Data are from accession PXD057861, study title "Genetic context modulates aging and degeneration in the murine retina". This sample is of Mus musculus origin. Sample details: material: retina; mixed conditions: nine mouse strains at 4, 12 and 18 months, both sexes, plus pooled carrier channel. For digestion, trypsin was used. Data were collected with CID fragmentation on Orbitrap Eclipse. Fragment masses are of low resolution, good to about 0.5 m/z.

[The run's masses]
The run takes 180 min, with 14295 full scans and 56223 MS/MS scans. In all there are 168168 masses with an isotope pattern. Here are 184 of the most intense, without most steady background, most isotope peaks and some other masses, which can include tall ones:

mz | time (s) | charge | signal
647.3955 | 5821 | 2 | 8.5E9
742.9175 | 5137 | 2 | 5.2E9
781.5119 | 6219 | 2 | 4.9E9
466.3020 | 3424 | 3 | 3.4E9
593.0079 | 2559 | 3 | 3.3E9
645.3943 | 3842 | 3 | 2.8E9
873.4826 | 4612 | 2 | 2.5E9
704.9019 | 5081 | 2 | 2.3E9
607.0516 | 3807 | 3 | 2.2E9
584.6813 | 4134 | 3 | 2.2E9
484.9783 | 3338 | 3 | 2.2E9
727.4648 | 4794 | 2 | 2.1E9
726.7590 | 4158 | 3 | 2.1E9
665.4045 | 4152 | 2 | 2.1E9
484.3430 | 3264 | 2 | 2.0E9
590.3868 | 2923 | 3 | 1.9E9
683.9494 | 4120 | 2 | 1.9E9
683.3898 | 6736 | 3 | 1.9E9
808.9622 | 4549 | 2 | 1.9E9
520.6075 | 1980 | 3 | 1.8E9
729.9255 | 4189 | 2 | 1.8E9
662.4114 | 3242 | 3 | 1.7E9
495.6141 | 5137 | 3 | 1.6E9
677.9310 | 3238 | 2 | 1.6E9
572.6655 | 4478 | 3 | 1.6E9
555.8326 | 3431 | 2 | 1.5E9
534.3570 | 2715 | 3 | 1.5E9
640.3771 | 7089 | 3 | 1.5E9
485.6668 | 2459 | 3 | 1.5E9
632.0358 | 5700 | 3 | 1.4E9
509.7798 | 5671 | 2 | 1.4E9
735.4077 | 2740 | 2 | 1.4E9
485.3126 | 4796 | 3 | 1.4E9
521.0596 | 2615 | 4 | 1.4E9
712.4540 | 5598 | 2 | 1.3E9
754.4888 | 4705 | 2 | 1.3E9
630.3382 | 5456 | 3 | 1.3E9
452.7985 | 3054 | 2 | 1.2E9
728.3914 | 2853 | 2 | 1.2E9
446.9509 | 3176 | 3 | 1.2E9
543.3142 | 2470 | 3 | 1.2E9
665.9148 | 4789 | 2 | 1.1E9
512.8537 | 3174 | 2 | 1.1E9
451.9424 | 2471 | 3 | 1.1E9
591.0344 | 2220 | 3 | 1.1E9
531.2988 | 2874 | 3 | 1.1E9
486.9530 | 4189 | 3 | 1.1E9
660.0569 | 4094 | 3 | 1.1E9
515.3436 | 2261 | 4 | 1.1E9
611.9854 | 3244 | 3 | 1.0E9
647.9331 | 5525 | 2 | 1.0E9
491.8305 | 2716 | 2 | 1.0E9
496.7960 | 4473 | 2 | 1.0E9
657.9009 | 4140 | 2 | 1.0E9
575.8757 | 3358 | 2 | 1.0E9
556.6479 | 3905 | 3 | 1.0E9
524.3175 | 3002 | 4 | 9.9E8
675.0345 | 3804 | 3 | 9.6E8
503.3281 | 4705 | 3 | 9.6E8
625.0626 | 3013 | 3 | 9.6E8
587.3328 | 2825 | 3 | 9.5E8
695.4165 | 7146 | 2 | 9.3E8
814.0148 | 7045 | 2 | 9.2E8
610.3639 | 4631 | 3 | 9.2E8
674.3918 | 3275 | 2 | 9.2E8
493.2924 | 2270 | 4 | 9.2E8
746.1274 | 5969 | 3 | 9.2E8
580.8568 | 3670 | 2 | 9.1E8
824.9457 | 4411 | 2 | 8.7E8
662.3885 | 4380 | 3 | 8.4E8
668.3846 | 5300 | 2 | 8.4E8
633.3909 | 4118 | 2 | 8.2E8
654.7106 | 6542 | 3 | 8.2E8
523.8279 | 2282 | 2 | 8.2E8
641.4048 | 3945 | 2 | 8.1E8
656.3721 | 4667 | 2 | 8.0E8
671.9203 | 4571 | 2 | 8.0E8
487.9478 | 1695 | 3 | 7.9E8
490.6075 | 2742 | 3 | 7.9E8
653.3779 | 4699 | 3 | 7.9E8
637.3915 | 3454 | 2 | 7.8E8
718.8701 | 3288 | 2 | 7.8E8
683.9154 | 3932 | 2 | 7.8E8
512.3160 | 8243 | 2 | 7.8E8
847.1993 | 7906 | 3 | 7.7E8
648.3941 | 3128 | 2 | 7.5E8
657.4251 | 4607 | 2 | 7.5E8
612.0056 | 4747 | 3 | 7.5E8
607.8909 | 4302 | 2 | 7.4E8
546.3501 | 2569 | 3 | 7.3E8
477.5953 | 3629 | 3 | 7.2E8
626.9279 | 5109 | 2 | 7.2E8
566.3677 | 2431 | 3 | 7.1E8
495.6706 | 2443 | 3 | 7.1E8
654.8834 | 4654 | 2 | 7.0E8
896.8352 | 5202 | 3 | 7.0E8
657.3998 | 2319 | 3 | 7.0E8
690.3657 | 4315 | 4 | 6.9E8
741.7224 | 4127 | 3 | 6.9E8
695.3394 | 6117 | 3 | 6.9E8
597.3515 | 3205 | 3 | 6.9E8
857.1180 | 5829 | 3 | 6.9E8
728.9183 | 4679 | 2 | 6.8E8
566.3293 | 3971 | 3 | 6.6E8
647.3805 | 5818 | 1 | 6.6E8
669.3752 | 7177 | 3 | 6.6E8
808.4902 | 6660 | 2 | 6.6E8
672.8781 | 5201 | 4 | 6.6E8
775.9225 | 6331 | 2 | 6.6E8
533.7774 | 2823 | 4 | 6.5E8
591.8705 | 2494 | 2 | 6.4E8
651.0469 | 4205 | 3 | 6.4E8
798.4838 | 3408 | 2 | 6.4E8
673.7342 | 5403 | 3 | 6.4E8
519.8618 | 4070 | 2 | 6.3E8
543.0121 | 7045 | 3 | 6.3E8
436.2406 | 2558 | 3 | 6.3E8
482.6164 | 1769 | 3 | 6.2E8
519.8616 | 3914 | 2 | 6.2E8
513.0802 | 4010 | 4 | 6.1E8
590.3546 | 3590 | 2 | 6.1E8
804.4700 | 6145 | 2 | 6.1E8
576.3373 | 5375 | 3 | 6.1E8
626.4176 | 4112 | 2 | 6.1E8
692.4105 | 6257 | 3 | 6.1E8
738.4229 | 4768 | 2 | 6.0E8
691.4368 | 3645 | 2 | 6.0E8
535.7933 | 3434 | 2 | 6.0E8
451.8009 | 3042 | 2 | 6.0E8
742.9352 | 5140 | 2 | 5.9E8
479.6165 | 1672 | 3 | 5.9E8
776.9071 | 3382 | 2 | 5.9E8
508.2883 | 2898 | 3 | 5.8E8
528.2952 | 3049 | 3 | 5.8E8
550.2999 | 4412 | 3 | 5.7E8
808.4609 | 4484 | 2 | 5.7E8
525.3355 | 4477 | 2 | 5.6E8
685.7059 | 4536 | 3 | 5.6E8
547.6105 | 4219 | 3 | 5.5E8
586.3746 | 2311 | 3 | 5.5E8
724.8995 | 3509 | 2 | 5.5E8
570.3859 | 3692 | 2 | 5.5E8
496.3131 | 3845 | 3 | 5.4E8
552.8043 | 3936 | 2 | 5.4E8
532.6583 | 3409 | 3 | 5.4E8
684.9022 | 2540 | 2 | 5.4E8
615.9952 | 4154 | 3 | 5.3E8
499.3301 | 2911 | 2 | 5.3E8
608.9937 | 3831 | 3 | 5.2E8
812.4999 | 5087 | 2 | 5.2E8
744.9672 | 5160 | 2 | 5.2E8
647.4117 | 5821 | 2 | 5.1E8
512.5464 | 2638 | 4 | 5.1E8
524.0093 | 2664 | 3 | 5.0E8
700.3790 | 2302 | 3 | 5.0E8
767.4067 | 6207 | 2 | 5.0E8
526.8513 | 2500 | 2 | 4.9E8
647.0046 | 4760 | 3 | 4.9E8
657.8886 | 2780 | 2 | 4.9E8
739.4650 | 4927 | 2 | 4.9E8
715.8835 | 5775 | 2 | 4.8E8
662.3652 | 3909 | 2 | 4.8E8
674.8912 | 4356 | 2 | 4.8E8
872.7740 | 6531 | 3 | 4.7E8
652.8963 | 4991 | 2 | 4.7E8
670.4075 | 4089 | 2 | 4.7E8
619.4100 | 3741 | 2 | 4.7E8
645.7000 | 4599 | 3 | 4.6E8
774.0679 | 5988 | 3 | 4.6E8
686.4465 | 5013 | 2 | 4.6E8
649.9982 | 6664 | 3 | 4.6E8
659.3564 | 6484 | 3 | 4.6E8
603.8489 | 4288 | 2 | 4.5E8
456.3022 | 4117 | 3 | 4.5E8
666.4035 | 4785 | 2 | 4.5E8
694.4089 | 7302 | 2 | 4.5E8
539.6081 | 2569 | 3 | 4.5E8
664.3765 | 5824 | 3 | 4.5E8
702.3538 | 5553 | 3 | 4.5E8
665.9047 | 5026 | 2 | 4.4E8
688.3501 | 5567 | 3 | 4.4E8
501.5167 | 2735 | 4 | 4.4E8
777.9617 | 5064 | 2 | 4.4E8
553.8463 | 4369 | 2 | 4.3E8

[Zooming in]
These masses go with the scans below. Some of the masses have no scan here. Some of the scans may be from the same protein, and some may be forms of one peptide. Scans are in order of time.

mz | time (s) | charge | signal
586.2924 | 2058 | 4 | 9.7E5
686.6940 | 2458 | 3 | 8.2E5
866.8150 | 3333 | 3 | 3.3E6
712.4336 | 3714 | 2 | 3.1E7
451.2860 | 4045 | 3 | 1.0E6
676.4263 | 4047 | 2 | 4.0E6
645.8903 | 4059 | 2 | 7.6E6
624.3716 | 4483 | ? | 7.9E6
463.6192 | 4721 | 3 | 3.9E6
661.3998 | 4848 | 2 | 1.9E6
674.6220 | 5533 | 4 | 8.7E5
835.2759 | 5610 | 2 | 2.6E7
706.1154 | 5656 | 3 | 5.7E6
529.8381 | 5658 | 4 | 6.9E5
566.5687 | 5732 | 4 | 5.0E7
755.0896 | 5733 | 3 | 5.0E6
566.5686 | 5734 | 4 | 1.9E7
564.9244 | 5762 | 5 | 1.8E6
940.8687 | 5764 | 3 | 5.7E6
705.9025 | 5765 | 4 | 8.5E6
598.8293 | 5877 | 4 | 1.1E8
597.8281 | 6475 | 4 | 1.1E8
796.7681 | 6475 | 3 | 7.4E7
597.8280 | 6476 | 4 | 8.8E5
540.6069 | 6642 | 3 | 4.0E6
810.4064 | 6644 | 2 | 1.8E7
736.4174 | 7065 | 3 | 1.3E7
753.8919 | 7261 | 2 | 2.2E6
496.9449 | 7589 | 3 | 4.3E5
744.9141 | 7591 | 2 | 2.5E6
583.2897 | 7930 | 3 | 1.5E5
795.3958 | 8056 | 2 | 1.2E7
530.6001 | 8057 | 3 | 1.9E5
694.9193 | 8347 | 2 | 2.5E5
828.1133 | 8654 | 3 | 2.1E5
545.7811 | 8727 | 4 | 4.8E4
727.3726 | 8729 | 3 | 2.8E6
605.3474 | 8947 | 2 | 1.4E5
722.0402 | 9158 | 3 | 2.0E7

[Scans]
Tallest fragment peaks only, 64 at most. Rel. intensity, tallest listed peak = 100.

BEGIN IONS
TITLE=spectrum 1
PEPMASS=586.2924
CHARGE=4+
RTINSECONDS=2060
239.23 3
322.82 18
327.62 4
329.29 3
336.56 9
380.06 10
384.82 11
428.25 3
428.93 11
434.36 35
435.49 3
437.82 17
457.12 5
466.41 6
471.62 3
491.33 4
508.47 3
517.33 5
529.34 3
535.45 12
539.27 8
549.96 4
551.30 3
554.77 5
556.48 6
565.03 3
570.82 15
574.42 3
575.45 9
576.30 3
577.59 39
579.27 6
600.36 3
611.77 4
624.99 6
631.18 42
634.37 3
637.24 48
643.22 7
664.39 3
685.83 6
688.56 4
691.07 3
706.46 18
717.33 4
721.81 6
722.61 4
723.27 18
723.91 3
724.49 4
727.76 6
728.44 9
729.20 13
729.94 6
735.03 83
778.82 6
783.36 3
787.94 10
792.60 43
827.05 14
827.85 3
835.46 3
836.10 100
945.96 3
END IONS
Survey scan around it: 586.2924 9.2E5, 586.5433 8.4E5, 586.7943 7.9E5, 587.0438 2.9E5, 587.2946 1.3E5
Annotation: 428.25 (y3) | 556.48 (y4) | 384.82 (y6^2) | 529.34 (y8^2) | 706.46 (y11^2) | 735.03 (y12^2) | 792.60 (y13^2) | 836.10 (y14^2) | 637.24 (y16^3) | 434.36 (b1) | 535.45 (b2) | 336.56 (b3^2) | 380.06 (b4^2) | 437.82 (b5^2) | 579.27 (b8^2) | 723.27 (b10^2) | 787.94 (b11^2) | 827.05 (y14-H2O^2) | 517.33 (b2-H2O) | 435.49 (b1 iso1)
Candidate: (+304.21)-ETHSDGPEQC(+57.02)ELVQRPR (firm, 99%)
Source protein: Voltage-dependent calcium channel subunit alpha-2/delta-2 (Cacna2d2, Q6PHS9)

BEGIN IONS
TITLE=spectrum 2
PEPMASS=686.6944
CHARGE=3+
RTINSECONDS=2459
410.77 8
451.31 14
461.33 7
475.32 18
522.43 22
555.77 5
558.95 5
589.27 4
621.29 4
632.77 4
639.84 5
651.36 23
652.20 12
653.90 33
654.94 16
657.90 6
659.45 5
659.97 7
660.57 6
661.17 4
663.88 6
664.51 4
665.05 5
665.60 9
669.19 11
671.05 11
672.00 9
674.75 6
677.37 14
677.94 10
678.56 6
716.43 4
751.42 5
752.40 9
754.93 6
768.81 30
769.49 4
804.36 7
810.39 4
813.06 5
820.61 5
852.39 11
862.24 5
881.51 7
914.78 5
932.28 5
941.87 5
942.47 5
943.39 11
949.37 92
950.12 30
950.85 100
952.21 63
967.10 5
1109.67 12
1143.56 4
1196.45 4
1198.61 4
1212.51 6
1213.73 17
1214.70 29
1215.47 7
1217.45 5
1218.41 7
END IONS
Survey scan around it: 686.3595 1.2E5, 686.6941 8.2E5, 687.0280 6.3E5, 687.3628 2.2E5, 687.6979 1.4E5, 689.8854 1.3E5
Annotation: 451.31 (y1) | 522.43 (y2) | 651.36 (y3) | 752.40 (y4) | 881.51 (y5) | 1109.67 (y7) | 813.06 (y11^2) | 820.61 (b4) | 949.37 (b5) | 475.32 (b5^2) | 589.27 (b7^2) | 653.90 (b8^2) | 768.81 (b10^2) | 652.20 (y3 iso1)
Candidate: (+304.21)-ERTEEPMETEAK(+304.21) (firm, 99%)
Source protein: Chromodomain-helicase-DNA-binding protein 4 (Chd4, Q6PDQ2)

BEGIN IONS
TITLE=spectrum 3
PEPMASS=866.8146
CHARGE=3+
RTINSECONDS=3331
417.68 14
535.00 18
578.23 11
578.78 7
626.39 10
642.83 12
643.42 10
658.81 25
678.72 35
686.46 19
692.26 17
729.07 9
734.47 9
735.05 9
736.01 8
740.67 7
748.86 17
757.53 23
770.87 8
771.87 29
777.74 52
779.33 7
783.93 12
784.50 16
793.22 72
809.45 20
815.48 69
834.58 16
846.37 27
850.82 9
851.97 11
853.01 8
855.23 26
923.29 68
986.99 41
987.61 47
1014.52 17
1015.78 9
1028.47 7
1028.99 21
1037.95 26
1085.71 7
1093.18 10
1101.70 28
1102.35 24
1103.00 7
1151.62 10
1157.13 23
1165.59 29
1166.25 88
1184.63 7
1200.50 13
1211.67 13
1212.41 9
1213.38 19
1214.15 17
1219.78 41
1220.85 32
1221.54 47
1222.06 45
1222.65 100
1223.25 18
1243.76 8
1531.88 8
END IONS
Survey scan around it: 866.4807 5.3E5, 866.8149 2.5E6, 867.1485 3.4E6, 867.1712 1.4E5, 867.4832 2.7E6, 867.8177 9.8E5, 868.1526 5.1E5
Annotation: 626.39 (y5) | 1014.52 (y8) | 1085.71 (y9) | 1243.76 (y11) | 578.78 (b5^2) | 642.83 (b6^2) | 678.72 (b7^2) | 793.22 (b10^2) | 923.29 (b12^2) | 986.99 (b13^2) | 1037.95 (b14^2) | 692.26 (b14^3) | 1101.70 (b15^2) | 735.05 (b15^3) | 1165.59 (b16^2) | 777.74 (b16^3) | 1222.65 (b17^2) | 815.48 (b17^3) | 783.93 (b10-H2O^2) | 1028.47 (b14-H2O^2) | 1213.38 (b17-H2O^2) | 535.00 (b4^2 or y9-NH3^2) | 834.58 (b2 or y15^2)
Candidate: (+304.21)-PK(+304.21)PHSEAGTAFIQTQQLH (firm, 99%)
Source protein: Pyruvate kinase PKM (Pkm, P52480)

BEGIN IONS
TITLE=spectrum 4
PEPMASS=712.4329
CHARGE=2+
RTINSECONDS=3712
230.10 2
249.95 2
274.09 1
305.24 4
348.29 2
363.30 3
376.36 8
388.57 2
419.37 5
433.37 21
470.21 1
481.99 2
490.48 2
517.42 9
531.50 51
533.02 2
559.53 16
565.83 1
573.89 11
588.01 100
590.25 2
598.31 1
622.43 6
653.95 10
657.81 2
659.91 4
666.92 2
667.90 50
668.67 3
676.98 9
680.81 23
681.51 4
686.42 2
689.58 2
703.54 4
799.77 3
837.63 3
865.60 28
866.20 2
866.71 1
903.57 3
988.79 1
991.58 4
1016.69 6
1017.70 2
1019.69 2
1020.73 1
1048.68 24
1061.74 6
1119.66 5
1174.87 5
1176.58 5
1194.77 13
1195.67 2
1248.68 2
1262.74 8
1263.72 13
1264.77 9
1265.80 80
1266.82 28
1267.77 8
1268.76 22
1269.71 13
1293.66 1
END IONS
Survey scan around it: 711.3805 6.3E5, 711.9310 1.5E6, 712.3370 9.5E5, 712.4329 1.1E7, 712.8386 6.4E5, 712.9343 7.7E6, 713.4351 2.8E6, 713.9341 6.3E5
Annotation: 363.30 (y3) | 559.53 (y5) | 991.58 (y6) | 1048.68 (y7) | 376.36 (b1) | 433.37 (b2) | 865.60 (b3) | 481.99 (b4^2) | 1061.74 (b5) | 531.50 (b5^2) | 1174.87 (b6) | 588.01 (b6^2) | 667.90 (b7^2) | 348.29 (a1) | 837.63 (a3) | 703.54 (precursor-H2O^2)
Candidate: (+304.21)-AGK(+304.21)PVIC(+57.02)A (firm, 99%)
Source protein: Pyruvate kinase PKM (Pkm, P52480)

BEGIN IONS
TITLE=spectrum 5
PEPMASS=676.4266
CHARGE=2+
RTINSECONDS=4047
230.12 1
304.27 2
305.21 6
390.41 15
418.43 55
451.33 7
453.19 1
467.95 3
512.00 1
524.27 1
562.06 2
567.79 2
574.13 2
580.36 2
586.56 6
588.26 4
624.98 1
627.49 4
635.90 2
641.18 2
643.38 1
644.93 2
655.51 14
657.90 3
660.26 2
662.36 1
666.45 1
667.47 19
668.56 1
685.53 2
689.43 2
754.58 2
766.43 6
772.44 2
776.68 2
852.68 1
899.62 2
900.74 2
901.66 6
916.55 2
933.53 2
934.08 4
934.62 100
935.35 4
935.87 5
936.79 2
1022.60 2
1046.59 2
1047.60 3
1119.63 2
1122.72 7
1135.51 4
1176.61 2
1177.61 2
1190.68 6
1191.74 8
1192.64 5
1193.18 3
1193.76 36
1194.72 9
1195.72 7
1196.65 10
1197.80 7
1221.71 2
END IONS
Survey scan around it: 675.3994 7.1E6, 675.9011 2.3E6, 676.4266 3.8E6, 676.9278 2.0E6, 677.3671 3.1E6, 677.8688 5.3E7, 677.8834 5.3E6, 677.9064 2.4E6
Annotation: 451.33 (y1) | 766.43 (y4) | 934.62 (y6) | 467.95 (y6^2) | 418.43 (b1) | 586.56 (b3) | 901.66 (b6) | 390.41 (a1)
Candidate: (+304.21)-LPAVSEK(+304.21) (firm, 98%)
Source protein: Pyruvate kinase PKM (Pkm, P52480)

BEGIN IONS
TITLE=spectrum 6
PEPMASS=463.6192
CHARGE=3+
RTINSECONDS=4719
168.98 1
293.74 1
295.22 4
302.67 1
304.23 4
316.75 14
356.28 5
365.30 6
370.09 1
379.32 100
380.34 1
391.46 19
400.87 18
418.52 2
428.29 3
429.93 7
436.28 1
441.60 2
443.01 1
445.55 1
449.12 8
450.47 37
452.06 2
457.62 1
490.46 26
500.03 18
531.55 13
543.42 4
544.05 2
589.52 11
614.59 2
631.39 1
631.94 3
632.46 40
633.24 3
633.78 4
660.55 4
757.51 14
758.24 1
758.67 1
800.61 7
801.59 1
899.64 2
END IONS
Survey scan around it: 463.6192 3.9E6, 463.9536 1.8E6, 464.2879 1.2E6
Annotation: 304.23 (y2) | 391.46 (y3) | 490.46 (y4) | 589.52 (y5) | 295.22 (y5^2) | 660.55 (y6) | 757.51 (y7) | 379.32 (y7^2) | 429.93 (y8^2) | 418.52 (b1) | 531.55 (b2) | 632.46 (b3) | 316.75 (b3^2) | 800.61 (b5) | 400.87 (b5^2) | 450.47 (b6^2) | 500.03 (b7^2) | 543.42 (b8^2) | 614.59 (b3-H2O) | 801.59 (b5 iso1)
Candidate: (+304.21)-LITPAVVSER (firm, 99%)
Source protein: Small ribosomal subunit protein eS25 (Rps25, P62852)

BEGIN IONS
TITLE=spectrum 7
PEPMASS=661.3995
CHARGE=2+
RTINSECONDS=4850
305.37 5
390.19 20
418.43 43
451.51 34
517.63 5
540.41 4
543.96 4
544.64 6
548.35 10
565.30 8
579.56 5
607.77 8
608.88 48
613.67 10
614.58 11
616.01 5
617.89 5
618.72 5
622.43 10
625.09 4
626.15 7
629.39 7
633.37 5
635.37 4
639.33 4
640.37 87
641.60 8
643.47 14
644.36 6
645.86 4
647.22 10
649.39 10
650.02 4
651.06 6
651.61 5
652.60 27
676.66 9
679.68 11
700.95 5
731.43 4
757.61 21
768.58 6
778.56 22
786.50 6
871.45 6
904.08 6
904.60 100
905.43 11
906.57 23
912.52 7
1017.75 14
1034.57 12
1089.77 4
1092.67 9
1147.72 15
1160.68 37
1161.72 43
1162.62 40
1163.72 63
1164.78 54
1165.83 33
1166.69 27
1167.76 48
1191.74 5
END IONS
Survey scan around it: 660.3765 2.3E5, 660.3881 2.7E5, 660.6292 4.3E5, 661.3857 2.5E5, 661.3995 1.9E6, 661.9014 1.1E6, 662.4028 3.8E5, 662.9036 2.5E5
Annotation: 643.47 (y5) | 757.61 (y7) | 904.60 (y8) | 418.43 (b1) | 565.30 (b2) | 622.43 (b3) | 778.56 (b5) | 906.57 (b6) | 1034.57 (b7) | 1147.72 (b8) | 652.60 (precursor-H2O^2) | 644.36 (y5 iso1) | 905.43 (y8 iso1)
Candidate: (+304.21)-IFGGVQQLR (firm, 99%)
Source protein: Voltage-dependent calcium channel subunit alpha-2/delta-2 (Cacna2d2, Q6PHS9)

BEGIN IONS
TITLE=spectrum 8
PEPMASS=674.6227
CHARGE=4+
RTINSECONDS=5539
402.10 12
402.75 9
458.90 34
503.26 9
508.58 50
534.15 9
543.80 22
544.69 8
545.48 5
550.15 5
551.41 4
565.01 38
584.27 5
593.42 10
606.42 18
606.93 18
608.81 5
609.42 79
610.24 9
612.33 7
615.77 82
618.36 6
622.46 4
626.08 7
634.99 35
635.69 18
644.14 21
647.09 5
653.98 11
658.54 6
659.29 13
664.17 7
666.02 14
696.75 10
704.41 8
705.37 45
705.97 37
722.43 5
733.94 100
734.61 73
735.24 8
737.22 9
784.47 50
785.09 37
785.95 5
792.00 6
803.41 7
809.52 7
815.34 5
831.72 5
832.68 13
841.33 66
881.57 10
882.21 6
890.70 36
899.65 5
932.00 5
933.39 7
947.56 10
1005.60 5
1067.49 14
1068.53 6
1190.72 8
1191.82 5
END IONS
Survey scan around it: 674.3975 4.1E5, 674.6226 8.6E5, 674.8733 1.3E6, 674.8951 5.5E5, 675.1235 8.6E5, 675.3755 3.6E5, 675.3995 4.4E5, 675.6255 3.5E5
Annotation: 622.46 (y5) | 1067.49 (y10) | 612.33 (y11^2) | 705.37 (y12^2) | 733.94 (y13^2) | 784.47 (y14^2) | 890.70 (y16^2) | 704.41 (b4) | 803.41 (b5) | 458.90 (b6^2) | 508.58 (b7^2) | 565.01 (b8^2) | 615.77 (b9^2) | 644.14 (b10^2) | 737.22 (b11^2) | 543.80 (b12^3) | 503.26 (y4-H2O) | 881.57 (y16-H2O^2) | 402.75 (b5^2 or y11-H2O^3) | 841.33 (y15^2 or b21^3) | 1068.53 (y10 iso1)
Candidate: K(+304.21)GDVVIVLTGWRPGSGFTNTMR (good, 90%)
Source protein: Pyruvate kinase PKM (Pkm, P52480)

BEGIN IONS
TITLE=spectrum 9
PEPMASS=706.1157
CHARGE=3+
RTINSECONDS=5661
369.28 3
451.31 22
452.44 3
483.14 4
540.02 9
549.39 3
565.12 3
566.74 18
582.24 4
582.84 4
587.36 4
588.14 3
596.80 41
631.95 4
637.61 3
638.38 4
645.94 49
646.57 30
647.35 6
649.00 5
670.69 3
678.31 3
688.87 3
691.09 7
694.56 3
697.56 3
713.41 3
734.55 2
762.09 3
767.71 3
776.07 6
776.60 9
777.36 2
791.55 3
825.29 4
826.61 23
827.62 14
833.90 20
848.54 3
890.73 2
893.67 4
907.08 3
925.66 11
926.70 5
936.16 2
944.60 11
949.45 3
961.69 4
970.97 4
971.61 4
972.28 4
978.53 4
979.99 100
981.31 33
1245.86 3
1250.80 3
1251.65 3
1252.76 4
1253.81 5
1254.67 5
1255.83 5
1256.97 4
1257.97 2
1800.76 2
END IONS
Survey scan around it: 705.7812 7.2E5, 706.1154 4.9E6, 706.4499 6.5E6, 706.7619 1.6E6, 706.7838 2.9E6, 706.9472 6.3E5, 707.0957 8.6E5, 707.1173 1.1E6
Annotation: 451.31 (y1) | 566.74 (y2) | 713.41 (y3) | 826.61 (y4) | 925.66 (y5) | 483.14 (b3^2) | 540.02 (b4^2) | 596.80 (b5^2) | 645.94 (b6^2) | 776.07 (b8^2) | 833.90 (b9^2) | 549.39 (y2-NH3) | 452.44 (y1 iso1) | 827.62 (y4 iso1) | 926.70 (y5 iso1)
Candidate: (+304.21)-K(+304.21)LNNLVLFDK(+304.21) (firm, 99%)
Source protein: Small ribosomal subunit protein eS25 (Rps25, P62852)

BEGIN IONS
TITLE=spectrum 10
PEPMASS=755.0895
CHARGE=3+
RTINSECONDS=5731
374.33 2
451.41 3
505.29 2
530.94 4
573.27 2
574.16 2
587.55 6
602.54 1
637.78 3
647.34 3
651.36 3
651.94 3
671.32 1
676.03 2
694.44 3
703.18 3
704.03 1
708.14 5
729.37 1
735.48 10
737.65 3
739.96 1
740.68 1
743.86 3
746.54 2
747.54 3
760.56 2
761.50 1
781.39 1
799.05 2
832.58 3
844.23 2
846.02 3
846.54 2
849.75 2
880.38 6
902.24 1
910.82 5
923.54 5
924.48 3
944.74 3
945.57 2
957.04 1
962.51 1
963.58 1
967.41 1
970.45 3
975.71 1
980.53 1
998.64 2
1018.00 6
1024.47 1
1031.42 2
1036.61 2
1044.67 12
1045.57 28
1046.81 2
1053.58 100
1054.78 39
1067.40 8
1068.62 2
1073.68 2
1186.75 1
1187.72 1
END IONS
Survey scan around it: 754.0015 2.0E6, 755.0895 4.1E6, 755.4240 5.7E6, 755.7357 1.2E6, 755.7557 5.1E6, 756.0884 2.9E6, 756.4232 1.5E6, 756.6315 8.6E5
Annotation: 647.34 (b4) | 760.56 (b5) | 923.54 (b6) | 530.94 (b7^2) | 587.55 (b8^2) | 651.36 (b9^2) | 708.14 (b10^2) | 846.02 (b12^2) | 1045.57 (b15^2) | 761.50 (b5 iso1) | 924.48 (b6 iso1)
Candidate: (+304.21)-AEAAIYHLQLFEELRR (firm, 99%)
Source protein: Pyruvate kinase PKM (Pkm, P52480)

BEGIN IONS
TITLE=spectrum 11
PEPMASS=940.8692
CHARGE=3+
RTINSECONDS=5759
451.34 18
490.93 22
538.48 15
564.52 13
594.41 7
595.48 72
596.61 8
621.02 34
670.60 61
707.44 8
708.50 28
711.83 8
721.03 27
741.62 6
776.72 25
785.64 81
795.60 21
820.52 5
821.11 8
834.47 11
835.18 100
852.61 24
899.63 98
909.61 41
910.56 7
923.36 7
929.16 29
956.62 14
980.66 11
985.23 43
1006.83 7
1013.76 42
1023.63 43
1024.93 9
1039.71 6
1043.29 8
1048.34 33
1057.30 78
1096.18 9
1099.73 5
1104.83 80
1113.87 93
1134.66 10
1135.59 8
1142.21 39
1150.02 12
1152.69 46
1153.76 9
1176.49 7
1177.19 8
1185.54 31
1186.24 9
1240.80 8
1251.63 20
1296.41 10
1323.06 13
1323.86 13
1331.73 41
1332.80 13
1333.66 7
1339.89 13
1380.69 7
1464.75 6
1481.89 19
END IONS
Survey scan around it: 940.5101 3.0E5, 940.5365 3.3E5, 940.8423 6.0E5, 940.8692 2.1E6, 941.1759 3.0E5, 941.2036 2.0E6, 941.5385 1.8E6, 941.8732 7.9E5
Annotation: 451.34 (y1) | 538.48 (y2) | 595.48 (y3) | 708.50 (y4) | 795.60 (y5) | 852.61 (y6) | 909.61 (y7) | 1023.63 (y8) | 1152.69 (y9) | 1251.63 (y10) | 1380.69 (y11) | 1481.89 (y12) | 741.62 (y12^2) | 980.66 (b4) | 490.93 (b4^2) | 564.52 (b5^2) | 1240.80 (b6) | 621.02 (b6^2) | 1339.89 (b7) | 670.60 (b7^2) | 721.03 (b8^2) | 785.64 (b9^2) | 835.18 (b10^2) | 899.63 (b11^2) | 956.62 (b12^2) | 985.23 (b13^2) | 1013.76 (b14^2) | 1057.30 (b15^2) | 1113.87 (b16^2) | 1142.21 (b17^2) | 1185.54 (b18^2) | 1134.66 (y9-H2O) | 1464.75 (y12-NH3) | 1048.34 (b15-H2O^2) | 1104.83 (b16-H2O^2) | 1099.73 (a5) | 596.61 (y3 iso1) | 910.56 (y7 iso1) | 1135.59 (y9-H2O iso1) | 1153.76 (y9 iso1)
Candidate: (+304.21)-K(+304.21)GADFLVTEVENGGSLGSK(+304.21) (firm, 99%)
Source protein: Pyruvate kinase PKM (Pkm, P52480)

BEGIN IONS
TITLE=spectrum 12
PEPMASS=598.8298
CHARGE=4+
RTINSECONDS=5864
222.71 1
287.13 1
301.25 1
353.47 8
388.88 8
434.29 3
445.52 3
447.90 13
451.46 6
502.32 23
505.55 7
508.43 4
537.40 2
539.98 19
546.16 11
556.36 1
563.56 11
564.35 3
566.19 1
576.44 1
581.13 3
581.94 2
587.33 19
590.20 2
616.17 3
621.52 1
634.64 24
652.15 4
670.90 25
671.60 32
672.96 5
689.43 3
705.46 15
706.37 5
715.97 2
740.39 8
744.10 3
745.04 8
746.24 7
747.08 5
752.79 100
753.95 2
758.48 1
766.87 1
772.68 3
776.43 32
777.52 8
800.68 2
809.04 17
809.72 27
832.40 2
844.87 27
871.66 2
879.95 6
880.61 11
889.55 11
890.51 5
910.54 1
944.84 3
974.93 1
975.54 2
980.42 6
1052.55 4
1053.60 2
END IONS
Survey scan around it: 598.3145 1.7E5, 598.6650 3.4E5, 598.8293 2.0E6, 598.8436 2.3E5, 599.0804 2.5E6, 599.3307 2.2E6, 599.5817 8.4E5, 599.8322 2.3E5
Against scan 10, the neutral mass is about 129.04 Da heavier. Moved by the same mass, divided by the ion's charge: that scan's b4 to 776.43 (b5 here), b5 to 889.55 (b6 here), b6 to 1052.55 (b7 here), b8^2 to 652.15 (b9^2 here), b9^2 to 715.97 (b10^2 here).
Annotation: 546.16 (y8^2) | 670.90 (y10^2) | 447.90 (y10^3) | 752.79 (y11^2) | 502.32 (y11^3) | 809.04 (y12^2) | 539.98 (y12^3) | 844.87 (y13^2) | 563.56 (y13^3) | 587.33 (y14^3) | 434.29 (b1) | 705.46 (b4) | 353.47 (b4^2) | 776.43 (b5) | 889.55 (b6) | 1052.55 (b7) | 652.15 (b9^2) | 715.97 (b10^2) | 772.68 (b11^2) | 740.39 (b16^3) | 706.37 (b4 iso1) | 777.52 (b5 iso1) | 890.51 (b6 iso1) | 1053.60 (b7 iso1)
Candidate: (+304.21)-EAEAAIYHLQLFEELRR (firm, 99%)
Source protein: Pyruvate kinase PKM (Pkm, P52480)

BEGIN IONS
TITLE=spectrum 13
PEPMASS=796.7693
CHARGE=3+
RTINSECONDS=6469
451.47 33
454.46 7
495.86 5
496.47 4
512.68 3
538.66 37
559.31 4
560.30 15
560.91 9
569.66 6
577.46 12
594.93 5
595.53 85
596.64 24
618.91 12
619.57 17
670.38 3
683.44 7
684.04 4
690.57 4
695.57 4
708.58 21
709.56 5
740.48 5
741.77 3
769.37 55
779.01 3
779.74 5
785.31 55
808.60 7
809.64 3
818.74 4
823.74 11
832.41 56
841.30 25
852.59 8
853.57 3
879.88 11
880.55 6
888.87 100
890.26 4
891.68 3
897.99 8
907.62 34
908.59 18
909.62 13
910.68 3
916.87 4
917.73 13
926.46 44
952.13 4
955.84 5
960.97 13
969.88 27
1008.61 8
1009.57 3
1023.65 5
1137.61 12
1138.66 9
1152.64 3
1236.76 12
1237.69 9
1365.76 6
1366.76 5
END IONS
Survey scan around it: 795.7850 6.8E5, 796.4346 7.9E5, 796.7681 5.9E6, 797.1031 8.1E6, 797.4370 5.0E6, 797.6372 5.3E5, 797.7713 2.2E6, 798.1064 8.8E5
Compared with scan 11, this peptide measures about 432.30 Da lighter. Shared peaks include scan 11's y1, y3, y4, y6, y7, y8 and y9. Moved by the same mass, divided by the ion's charge: scan 11's b6 to 808.60 (b5 here), b7 to 907.62 (b6 here), b10^2 to 618.91 (b9^2 here), b11^2 to 683.44 (b10^2 here), b12^2 to 740.48 (b11^2 here).
Annotation: 451.47 (y1) | 595.53 (y3) | 708.58 (y4) | 852.59 (y6) | 909.62 (y7) | 1023.65 (y8) | 1152.64 (y9) | 695.57 (b4) | 808.60 (b5) | 907.62 (b6) | 1008.61 (b7) | 1137.61 (b8) | 1236.76 (b9) | 618.91 (b9^2) | 1365.76 (b10) | 683.44 (b10^2) | 740.48 (b11^2) | 769.37 (b12^2) | 841.30 (b14^2) | 926.46 (b16^2) | 690.57 (y4-H2O) | 891.68 (y7-H2O) | 888.87 (b15-H2O^2) | 969.88 (b17^2 or y16-H2O^2) | 596.64 (y3 iso1) | 709.56 (y4 iso1) | 809.64 (b5 iso1) | 853.57 (y6 iso1) | 908.59 (b6 iso1) | 910.68 (y7 iso1) | 1009.57 (b7 iso1) | 1138.66 (b8 iso1) | 1237.69 (b9 iso1) | 1366.76 (b10 iso1)
Candidate: (+304.21)-GADFLVTEVENGGSLGSK(+304.21) (firm, 99%)
Source protein: Pyruvate kinase PKM (Pkm, P52480)

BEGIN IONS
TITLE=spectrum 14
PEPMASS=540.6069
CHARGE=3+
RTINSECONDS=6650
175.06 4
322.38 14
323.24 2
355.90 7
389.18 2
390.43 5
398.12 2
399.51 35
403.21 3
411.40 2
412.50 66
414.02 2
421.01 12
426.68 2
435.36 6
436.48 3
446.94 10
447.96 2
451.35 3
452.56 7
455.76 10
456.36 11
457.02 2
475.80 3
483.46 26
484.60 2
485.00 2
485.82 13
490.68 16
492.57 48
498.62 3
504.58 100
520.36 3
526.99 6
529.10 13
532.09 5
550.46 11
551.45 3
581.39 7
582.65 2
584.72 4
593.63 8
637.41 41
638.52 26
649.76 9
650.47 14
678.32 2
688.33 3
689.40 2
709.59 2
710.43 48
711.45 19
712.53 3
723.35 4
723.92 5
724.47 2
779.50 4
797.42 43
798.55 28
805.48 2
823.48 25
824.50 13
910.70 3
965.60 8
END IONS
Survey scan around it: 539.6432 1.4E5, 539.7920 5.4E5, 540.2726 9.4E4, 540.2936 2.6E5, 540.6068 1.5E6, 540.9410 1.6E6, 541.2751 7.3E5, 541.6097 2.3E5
Annotation: 175.06 (y1) | 322.38 (y2) | 435.36 (y3) | 550.46 (y4) | 637.41 (y5) | 797.42 (y6) | 399.51 (y6^2) | 455.76 (y7^2) | 520.36 (y8^2) | 581.39 (b2) | 710.43 (b3) | 823.48 (b4) | 412.50 (b4^2) | 492.57 (b5^2) | 649.76 (b8^2) | 723.35 (b9^2) | 446.94 (y7-H2O^2) | 965.60 (b5-H2O) | 483.46 (b5-H2O^2) | 526.99 (b6-H2O^2) | 551.45 (y4 iso1) | 711.45 (b3 iso1) | 798.55 (y6 iso1) | 824.50 (b4 iso1)
Candidate: (+304.21)-FEELC(+57.02)SDLFR (firm, 99%)
Source protein: Heat shock 70 kDa protein 1A (Hspa1a, Q61696) (or a close relative)

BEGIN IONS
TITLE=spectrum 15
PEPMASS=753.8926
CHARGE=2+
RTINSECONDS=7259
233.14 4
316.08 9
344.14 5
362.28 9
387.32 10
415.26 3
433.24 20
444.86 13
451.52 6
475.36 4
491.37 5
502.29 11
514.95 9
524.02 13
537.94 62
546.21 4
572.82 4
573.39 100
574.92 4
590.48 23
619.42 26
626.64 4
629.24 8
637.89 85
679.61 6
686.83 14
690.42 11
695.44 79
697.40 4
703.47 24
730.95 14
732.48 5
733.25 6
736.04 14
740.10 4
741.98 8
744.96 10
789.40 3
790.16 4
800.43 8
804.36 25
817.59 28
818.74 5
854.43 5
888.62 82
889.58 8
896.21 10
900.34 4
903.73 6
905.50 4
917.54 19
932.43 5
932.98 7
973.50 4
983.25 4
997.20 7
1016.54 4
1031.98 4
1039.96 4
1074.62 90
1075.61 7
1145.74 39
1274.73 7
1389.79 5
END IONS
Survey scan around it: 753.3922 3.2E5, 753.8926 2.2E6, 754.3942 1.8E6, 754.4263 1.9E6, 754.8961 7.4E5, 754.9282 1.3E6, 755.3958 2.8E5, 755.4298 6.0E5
Annotation: 233.14 (y2) | 362.28 (y3) | 433.24 (y4) | 619.42 (y5) | 690.42 (y6) | 804.36 (y7) | 917.54 (y8) | 1016.54 (y9) | 491.37 (b2) | 590.48 (b3) | 703.47 (b4) | 817.59 (b5) | 888.62 (b6) | 1074.62 (b7) | 1145.74 (b8) | 1274.73 (b9) | 1389.79 (b10) | 415.26 (y4-H2O) | 744.96 (precursor-H2O^2) | 818.74 (b5 iso1) | 889.58 (b6 iso1) | 1075.61 (b7 iso1)
Candidate: (+304.21)-DAVLNAWAEDV (firm, 99%)
Source protein: Pyruvate kinase PKM (Pkm, P52480)

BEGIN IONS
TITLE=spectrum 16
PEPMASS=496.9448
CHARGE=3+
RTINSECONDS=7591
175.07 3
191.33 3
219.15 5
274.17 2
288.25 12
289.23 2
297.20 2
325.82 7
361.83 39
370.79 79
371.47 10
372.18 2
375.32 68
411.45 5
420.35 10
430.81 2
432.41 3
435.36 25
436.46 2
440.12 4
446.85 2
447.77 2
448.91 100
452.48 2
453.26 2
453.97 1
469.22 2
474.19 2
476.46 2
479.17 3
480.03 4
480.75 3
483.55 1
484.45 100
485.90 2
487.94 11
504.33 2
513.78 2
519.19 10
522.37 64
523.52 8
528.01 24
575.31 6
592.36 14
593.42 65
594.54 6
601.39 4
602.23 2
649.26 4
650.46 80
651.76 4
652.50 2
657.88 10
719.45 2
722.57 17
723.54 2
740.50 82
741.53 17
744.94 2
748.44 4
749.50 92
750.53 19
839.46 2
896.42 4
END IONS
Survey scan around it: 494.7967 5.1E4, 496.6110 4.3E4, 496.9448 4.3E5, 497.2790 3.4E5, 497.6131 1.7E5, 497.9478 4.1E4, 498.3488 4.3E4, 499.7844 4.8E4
Annotation: 175.07 (y1) | 288.25 (y2) | 435.36 (y3) | 522.37 (y4) | 593.42 (y5) | 740.50 (y6) | 370.79 (y6^2) | 839.46 (y7) | 420.35 (y7^2) | 650.46 (b3) | 749.50 (b4) | 375.32 (b4^2) | 896.42 (b5) | 448.91 (b5^2) | 484.45 (b6^2) | 528.01 (b7^2) | 601.39 (b8^2) | 657.88 (b9^2) | 411.45 (y7-H2O^2) | 592.36 (b8-H2O^2) | 436.46 (y3 iso1) | 523.52 (y4 iso1) | 594.54 (y5 iso1) | 741.53 (y6 iso1) | 750.53 (b4 iso1)
Candidate: (+304.21)-VDMVFASFIR (firm, 99%)
Source protein: Pyruvate kinase PKM (Pkm, P52480)

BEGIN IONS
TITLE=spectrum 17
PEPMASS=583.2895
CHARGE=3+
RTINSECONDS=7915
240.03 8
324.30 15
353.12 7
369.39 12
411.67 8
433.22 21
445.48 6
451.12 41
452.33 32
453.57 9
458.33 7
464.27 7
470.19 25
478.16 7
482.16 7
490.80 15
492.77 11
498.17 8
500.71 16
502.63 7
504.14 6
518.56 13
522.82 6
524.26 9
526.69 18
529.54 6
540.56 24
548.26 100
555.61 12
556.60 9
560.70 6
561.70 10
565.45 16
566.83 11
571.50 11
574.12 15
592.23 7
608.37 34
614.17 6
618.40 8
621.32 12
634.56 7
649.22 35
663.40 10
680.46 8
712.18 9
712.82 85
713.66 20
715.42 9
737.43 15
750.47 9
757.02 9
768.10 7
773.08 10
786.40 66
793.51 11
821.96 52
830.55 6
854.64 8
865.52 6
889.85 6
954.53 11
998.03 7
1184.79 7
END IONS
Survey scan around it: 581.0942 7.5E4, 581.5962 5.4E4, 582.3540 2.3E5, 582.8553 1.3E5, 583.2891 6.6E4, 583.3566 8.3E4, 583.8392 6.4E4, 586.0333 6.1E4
Annotation: 324.30 (y3) | 608.37 (b3) | 737.43 (b4) | 369.39 (b4^2) | 865.52 (b5) | 490.80 (b6^2) | 540.56 (b7^2) | 663.40 (b9^2) | 712.82 (b10^2) | 786.40 (b11^2) | 821.96 (b12^2)
Candidate: (+304.21)-FGVEQDVDMVFAS (good, 90%)
Source protein: Pyruvate kinase PKM (Pkm, P52480)

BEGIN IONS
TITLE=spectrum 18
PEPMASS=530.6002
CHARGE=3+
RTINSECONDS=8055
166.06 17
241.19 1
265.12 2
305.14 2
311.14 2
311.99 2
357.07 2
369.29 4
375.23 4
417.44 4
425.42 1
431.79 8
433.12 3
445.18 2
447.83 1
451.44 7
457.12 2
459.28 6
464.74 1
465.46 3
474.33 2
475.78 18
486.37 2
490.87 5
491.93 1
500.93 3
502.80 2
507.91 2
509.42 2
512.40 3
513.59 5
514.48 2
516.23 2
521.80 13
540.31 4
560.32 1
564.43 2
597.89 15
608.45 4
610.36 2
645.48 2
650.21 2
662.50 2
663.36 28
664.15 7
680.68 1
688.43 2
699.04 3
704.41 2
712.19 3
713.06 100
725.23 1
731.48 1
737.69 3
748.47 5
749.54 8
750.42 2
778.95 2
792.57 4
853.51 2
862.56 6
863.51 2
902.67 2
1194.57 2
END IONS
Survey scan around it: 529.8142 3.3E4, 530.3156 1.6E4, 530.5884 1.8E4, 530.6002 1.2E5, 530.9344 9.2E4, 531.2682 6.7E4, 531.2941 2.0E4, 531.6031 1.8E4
Against scan 17, the neutral mass is about 158.07 Da lighter. The peaks in common include that scan's b3, b6^2, b7^2, b9^2 and b10^2. Shifted by that mass: that scan's y3 to 166.06 (y1 here).
Annotation: 166.06 (y1) | 610.36 (y5) | 509.42 (b2) | 608.45 (b3) | 490.87 (b6^2) | 540.31 (b7^2) | 597.89 (b8^2) | 663.36 (b9^2) | 713.06 (b10^2)
Candidate: (+304.21)-FGVEQDVDMVF (good, 90%)
Source protein: Pyruvate kinase PKM (Pkm, P52480)

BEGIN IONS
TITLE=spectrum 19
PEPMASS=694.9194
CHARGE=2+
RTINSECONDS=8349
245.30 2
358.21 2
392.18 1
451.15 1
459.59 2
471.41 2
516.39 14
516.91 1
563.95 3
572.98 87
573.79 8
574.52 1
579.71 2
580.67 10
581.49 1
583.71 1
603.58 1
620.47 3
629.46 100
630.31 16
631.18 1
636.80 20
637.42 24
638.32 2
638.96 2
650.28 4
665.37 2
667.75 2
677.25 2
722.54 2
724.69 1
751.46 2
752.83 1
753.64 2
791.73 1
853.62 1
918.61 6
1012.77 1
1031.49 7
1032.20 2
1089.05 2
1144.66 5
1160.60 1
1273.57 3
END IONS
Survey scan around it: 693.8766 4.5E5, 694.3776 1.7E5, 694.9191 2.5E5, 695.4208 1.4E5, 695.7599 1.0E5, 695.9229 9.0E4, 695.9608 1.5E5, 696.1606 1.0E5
Annotation: 471.41 (y4) | 722.54 (b5) | 918.61 (b7) | 1031.49 (b8) | 1144.66 (b9) | 637.42 (a4)
Candidate: (+304.21)-SGSEGPVLLLL (good, 90%)
Source protein: Protein phosphatase methylesterase 1 (Ppme1, Q8BVQ5)

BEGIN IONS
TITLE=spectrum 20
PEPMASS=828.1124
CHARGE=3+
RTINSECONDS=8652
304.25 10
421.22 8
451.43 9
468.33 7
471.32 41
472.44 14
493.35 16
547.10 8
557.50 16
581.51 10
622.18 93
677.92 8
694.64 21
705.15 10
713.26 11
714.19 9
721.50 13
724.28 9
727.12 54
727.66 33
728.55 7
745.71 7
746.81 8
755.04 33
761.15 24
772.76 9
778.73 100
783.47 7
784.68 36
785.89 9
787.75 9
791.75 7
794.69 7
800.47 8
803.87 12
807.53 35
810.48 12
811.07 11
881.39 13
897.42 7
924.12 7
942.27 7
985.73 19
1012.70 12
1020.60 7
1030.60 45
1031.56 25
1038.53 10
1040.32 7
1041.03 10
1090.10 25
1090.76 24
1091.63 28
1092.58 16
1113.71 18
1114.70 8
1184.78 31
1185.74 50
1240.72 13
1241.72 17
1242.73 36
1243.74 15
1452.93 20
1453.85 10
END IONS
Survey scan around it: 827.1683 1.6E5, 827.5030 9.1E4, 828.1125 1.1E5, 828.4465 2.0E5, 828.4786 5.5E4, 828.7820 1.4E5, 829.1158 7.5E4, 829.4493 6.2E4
Annotation: 304.25 (y3) | 1030.60 (y9) | 1240.72 (y11) | 468.33 (b1) | 581.51 (b2) | 694.64 (b3) | 985.73 (b5) | 493.35 (b5^2) | 1113.71 (b6) | 557.50 (b6^2) | 1242.73 (b7) | 1452.93 (b9) | 727.12 (b9^2) | 1041.03 (b14^2) | 1090.10 (b15^2) | 794.69 (a4) | 1031.56 (y9 iso1) | 1114.70 (b6 iso1) | 1243.74 (b7 iso1) | 1453.85 (b9 iso1)
Candidate: (+304.21)-YLLQYQEPIPC(+57.02)EQLVTAL (good, 90%)
Source protein: Proteasome subunit alpha type-4 (Psma4, Q9R1P0)

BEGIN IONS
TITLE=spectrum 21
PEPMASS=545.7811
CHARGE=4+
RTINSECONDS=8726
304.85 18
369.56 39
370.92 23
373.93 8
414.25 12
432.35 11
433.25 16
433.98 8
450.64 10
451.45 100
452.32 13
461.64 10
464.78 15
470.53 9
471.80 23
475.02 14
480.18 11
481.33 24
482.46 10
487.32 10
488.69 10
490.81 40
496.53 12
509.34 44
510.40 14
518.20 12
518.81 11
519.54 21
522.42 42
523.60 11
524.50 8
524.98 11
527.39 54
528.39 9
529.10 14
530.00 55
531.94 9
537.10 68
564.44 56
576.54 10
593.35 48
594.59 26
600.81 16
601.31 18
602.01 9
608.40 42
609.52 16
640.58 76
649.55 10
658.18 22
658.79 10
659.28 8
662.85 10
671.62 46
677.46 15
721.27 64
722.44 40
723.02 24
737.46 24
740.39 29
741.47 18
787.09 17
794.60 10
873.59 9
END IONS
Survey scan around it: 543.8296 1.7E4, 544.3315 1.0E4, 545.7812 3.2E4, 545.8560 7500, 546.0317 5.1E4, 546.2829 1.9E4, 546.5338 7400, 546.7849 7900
Against scan 16, the neutral mass is about 691.28 Da heavier. The peaks in common include that scan's y4, y5 and y6. Shifted by that mass, divided by the ion's charge: scan 16's b4^2 to 721.27 (b10^2 here), b5^2 to 794.60 (b11^2 here), b7^2 to 873.59 (b13^2 here).
Annotation: 522.42 (y4) | 593.35 (y5) | 740.39 (y6) | 600.81 (y10^2) | 787.09 (y13^2) | 509.34 (b2) | 608.40 (b3) | 737.46 (b4) | 671.62 (b9^2) | 721.27 (b10^2) | 794.60 (b11^2) | 873.59 (b13^2) | 481.33 (a2) | 510.40 (b2 iso1) | 523.60 (y4 iso1) | 609.52 (b3 iso1)
Candidate: (+304.21)-FGVEQDVDM(+15.99)VFASFIR (firm, 99%)
Source protein: Pyruvate kinase PKM (Pkm, P52480)

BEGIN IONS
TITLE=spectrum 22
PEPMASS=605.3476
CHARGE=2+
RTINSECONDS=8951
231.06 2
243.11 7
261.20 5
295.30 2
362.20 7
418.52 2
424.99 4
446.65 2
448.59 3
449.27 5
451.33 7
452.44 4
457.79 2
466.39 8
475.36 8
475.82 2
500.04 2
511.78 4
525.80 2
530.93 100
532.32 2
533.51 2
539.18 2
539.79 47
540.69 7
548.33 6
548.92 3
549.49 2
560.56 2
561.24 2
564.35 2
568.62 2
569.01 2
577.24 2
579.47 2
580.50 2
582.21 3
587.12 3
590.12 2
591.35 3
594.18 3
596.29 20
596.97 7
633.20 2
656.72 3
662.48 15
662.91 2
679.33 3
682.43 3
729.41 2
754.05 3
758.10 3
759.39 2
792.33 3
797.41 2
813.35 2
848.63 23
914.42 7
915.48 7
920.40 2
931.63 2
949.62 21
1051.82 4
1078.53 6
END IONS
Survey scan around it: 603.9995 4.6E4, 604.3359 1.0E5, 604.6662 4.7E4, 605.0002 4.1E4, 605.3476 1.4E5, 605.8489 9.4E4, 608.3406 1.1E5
Annotation: 261.20 (y2) | 362.20 (y3) | 548.33 (y4) | 679.33 (y5) | 662.48 (b3) | 848.63 (b4) | 949.62 (b5) | 1078.53 (b6) | 243.11 (y2-H2O) | 931.63 (b5-H2O) | 596.29 (precursor-H2O^2)
Candidate: (+304.21)-ILMWTEL (firm, 99%)
Source protein: NADH dehydrogenase [ubiquinone] iron-sulfur protein 8, mitochondrial (Ndufs8, Q8K3J1)

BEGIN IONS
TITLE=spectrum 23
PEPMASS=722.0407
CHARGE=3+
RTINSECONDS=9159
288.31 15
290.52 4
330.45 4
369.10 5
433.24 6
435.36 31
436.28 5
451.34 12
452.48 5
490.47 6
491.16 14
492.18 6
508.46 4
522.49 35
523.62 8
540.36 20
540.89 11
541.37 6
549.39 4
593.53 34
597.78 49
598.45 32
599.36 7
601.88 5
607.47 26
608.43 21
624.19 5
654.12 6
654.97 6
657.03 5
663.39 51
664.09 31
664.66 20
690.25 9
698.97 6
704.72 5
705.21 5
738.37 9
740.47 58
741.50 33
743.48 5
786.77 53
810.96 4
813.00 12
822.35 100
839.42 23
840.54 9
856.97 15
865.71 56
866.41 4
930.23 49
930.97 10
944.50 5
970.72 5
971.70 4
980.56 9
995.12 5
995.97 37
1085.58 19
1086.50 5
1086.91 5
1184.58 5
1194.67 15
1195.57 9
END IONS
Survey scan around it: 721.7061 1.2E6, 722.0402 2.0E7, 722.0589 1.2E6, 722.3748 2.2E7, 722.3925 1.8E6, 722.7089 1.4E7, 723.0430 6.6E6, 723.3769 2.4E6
Relative to scan 21, the neutral mass is about 16.00 Da lighter. The peaks in common include scan 21's y4 and y6. Moved by the same mass, divided by the ion's charge: scan 21's b9^2 to 663.39, b11^2 to 786.77, b13^2 to 865.71.
Annotation: 288.31 (y2) | 435.36 (y3) | 522.49 (y4) | 740.47 (y6) | 839.42 (y7) | 970.72 (y8) | 1085.58 (y9) | 1184.58 (y10) | 856.97 (y15^2) | 980.56 (b6) | 540.36 (b7^2) | 1194.67 (b8) | 597.78 (b8^2) | 663.39 (b9^2) | 786.77 (b11^2) | 822.35 (b12^2) | 865.71 (b13^2) | 995.97 (b15^2) | 813.00 (b12-H2O^2) | 930.23 (b14-H2O^2) | 436.28 (y3 iso1) | 523.62 (y4 iso1) | 741.50 (y6 iso1) | 840.54 (y7 iso1) | 1086.50 (y9 iso1) | 1195.57 (b8 iso1)
Candidate: (+304.21)-FGVEQDVDMVFASFIR (firm, 99%)
Source protein: Pyruvate kinase PKM (Pkm, P52480)

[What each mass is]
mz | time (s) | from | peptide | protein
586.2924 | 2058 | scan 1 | (+304.21)-ETHSDGPEQC(+57.02)ELVQRPR | Cacna2d2
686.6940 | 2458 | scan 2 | (+304.21)-ERTEEPMETEAK(+304.21) | Chd4
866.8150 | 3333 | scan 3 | (+304.21)-PK(+304.21)PHSEAGTAFIQTQQLH | Pkm
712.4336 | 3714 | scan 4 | (+304.21)-AGK(+304.21)PVIC(+57.02)A | Pkm
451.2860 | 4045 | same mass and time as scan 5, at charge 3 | (+304.21)-LPAVSEK(+304.21) | Pkm
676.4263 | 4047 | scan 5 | (+304.21)-LPAVSEK(+304.21) | Pkm
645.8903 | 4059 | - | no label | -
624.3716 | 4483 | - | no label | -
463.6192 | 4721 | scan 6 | (+304.21)-LITPAVVSER | Rps25
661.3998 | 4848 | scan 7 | (+304.21)-IFGGVQQLR | Cacna2d2
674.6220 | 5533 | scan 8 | K(+304.21)GDVVIVLTGWRPGSGFTNTMR | Pkm
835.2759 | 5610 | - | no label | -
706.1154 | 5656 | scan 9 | (+304.21)-K(+304.21)LNNLVLFDK(+304.21) | Rps25
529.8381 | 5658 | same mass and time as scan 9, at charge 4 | (+304.21)-K(+304.21)LNNLVLFDK(+304.21) | Rps25
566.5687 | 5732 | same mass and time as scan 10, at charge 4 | (+304.21)-AEAAIYHLQLFEELRR | Pkm
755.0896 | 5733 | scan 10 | (+304.21)-AEAAIYHLQLFEELRR | Pkm
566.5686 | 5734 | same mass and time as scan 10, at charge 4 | (+304.21)-AEAAIYHLQLFEELRR | Pkm
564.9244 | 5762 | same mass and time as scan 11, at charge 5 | (+304.21)-K(+304.21)GADFLVTEVENGGSLGSK(+304.21) | Pkm
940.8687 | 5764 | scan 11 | (+304.21)-K(+304.21)GADFLVTEVENGGSLGSK(+304.21) | Pkm
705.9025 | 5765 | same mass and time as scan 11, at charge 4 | (+304.21)-K(+304.21)GADFLVTEVENGGSLGSK(+304.21) | Pkm
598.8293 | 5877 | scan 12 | (+304.21)-EAEAAIYHLQLFEELRR | Pkm
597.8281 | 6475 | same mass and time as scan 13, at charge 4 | (+304.21)-GADFLVTEVENGGSLGSK(+304.21) | Pkm
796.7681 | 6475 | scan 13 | (+304.21)-GADFLVTEVENGGSLGSK(+304.21) | Pkm
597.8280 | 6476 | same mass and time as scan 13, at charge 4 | (+304.21)-GADFLVTEVENGGSLGSK(+304.21) | Pkm
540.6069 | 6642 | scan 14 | (+304.21)-FEELC(+57.02)SDLFR | Hspa1a (or a close relative)
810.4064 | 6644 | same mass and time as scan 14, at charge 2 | (+304.21)-FEELC(+57.02)SDLFR | Hspa1a (or a close relative)
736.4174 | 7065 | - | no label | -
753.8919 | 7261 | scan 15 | (+304.21)-DAVLNAWAEDV | Pkm
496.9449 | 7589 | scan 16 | (+304.21)-VDMVFASFIR | Pkm
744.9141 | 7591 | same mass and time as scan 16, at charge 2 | (+304.21)-VDMVFASFIR | Pkm
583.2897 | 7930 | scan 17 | (+304.21)-FGVEQDVDMVFAS | Pkm
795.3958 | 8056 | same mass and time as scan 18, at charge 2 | (+304.21)-FGVEQDVDMVF | Pkm
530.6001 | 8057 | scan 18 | (+304.21)-FGVEQDVDMVF | Pkm
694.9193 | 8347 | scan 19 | (+304.21)-SGSEGPVLLLL | Ppme1
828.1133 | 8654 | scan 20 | (+304.21)-YLLQYQEPIPC(+57.02)EQLVTAL | Psma4
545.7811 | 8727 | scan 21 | (+304.21)-FGVEQDVDM(+15.99)VFASFIR | Pkm
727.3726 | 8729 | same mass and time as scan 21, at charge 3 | (+304.21)-FGVEQDVDM(+15.99)VFASFIR | Pkm
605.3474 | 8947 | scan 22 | (+304.21)-ILMWTEL | Ndufs8
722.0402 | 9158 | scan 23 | (+304.21)-FGVEQDVDMVFASFIR | Pkm

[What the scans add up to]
- Scans 1 and 7: 2 peptides of Voltage-dependent calcium channel subunit alpha-2/delta-2 (Cacna2d2, Q6PHS9). These scans cover residues 90-98 and 1077-1093 of its 1154 residues.
- Scans 3, 4, 5, 8, 10, 11, 12, 13, 15, 16, 17, 18, 21 and 23: 13 peptides of Pyruvate kinase PKM (Pkm, P52480). These scans cover residues 2-19, 188-206, 218-224, 231-246, 320-327, 384-400, 476-486 and 505-526 of its 531 residues.
- Scans 6 and 9: 2 peptides of Small ribosomal subunit protein eS25 (Rps25, P62852). These scans cover residues 43-52 and 67-76 of its 125 residues.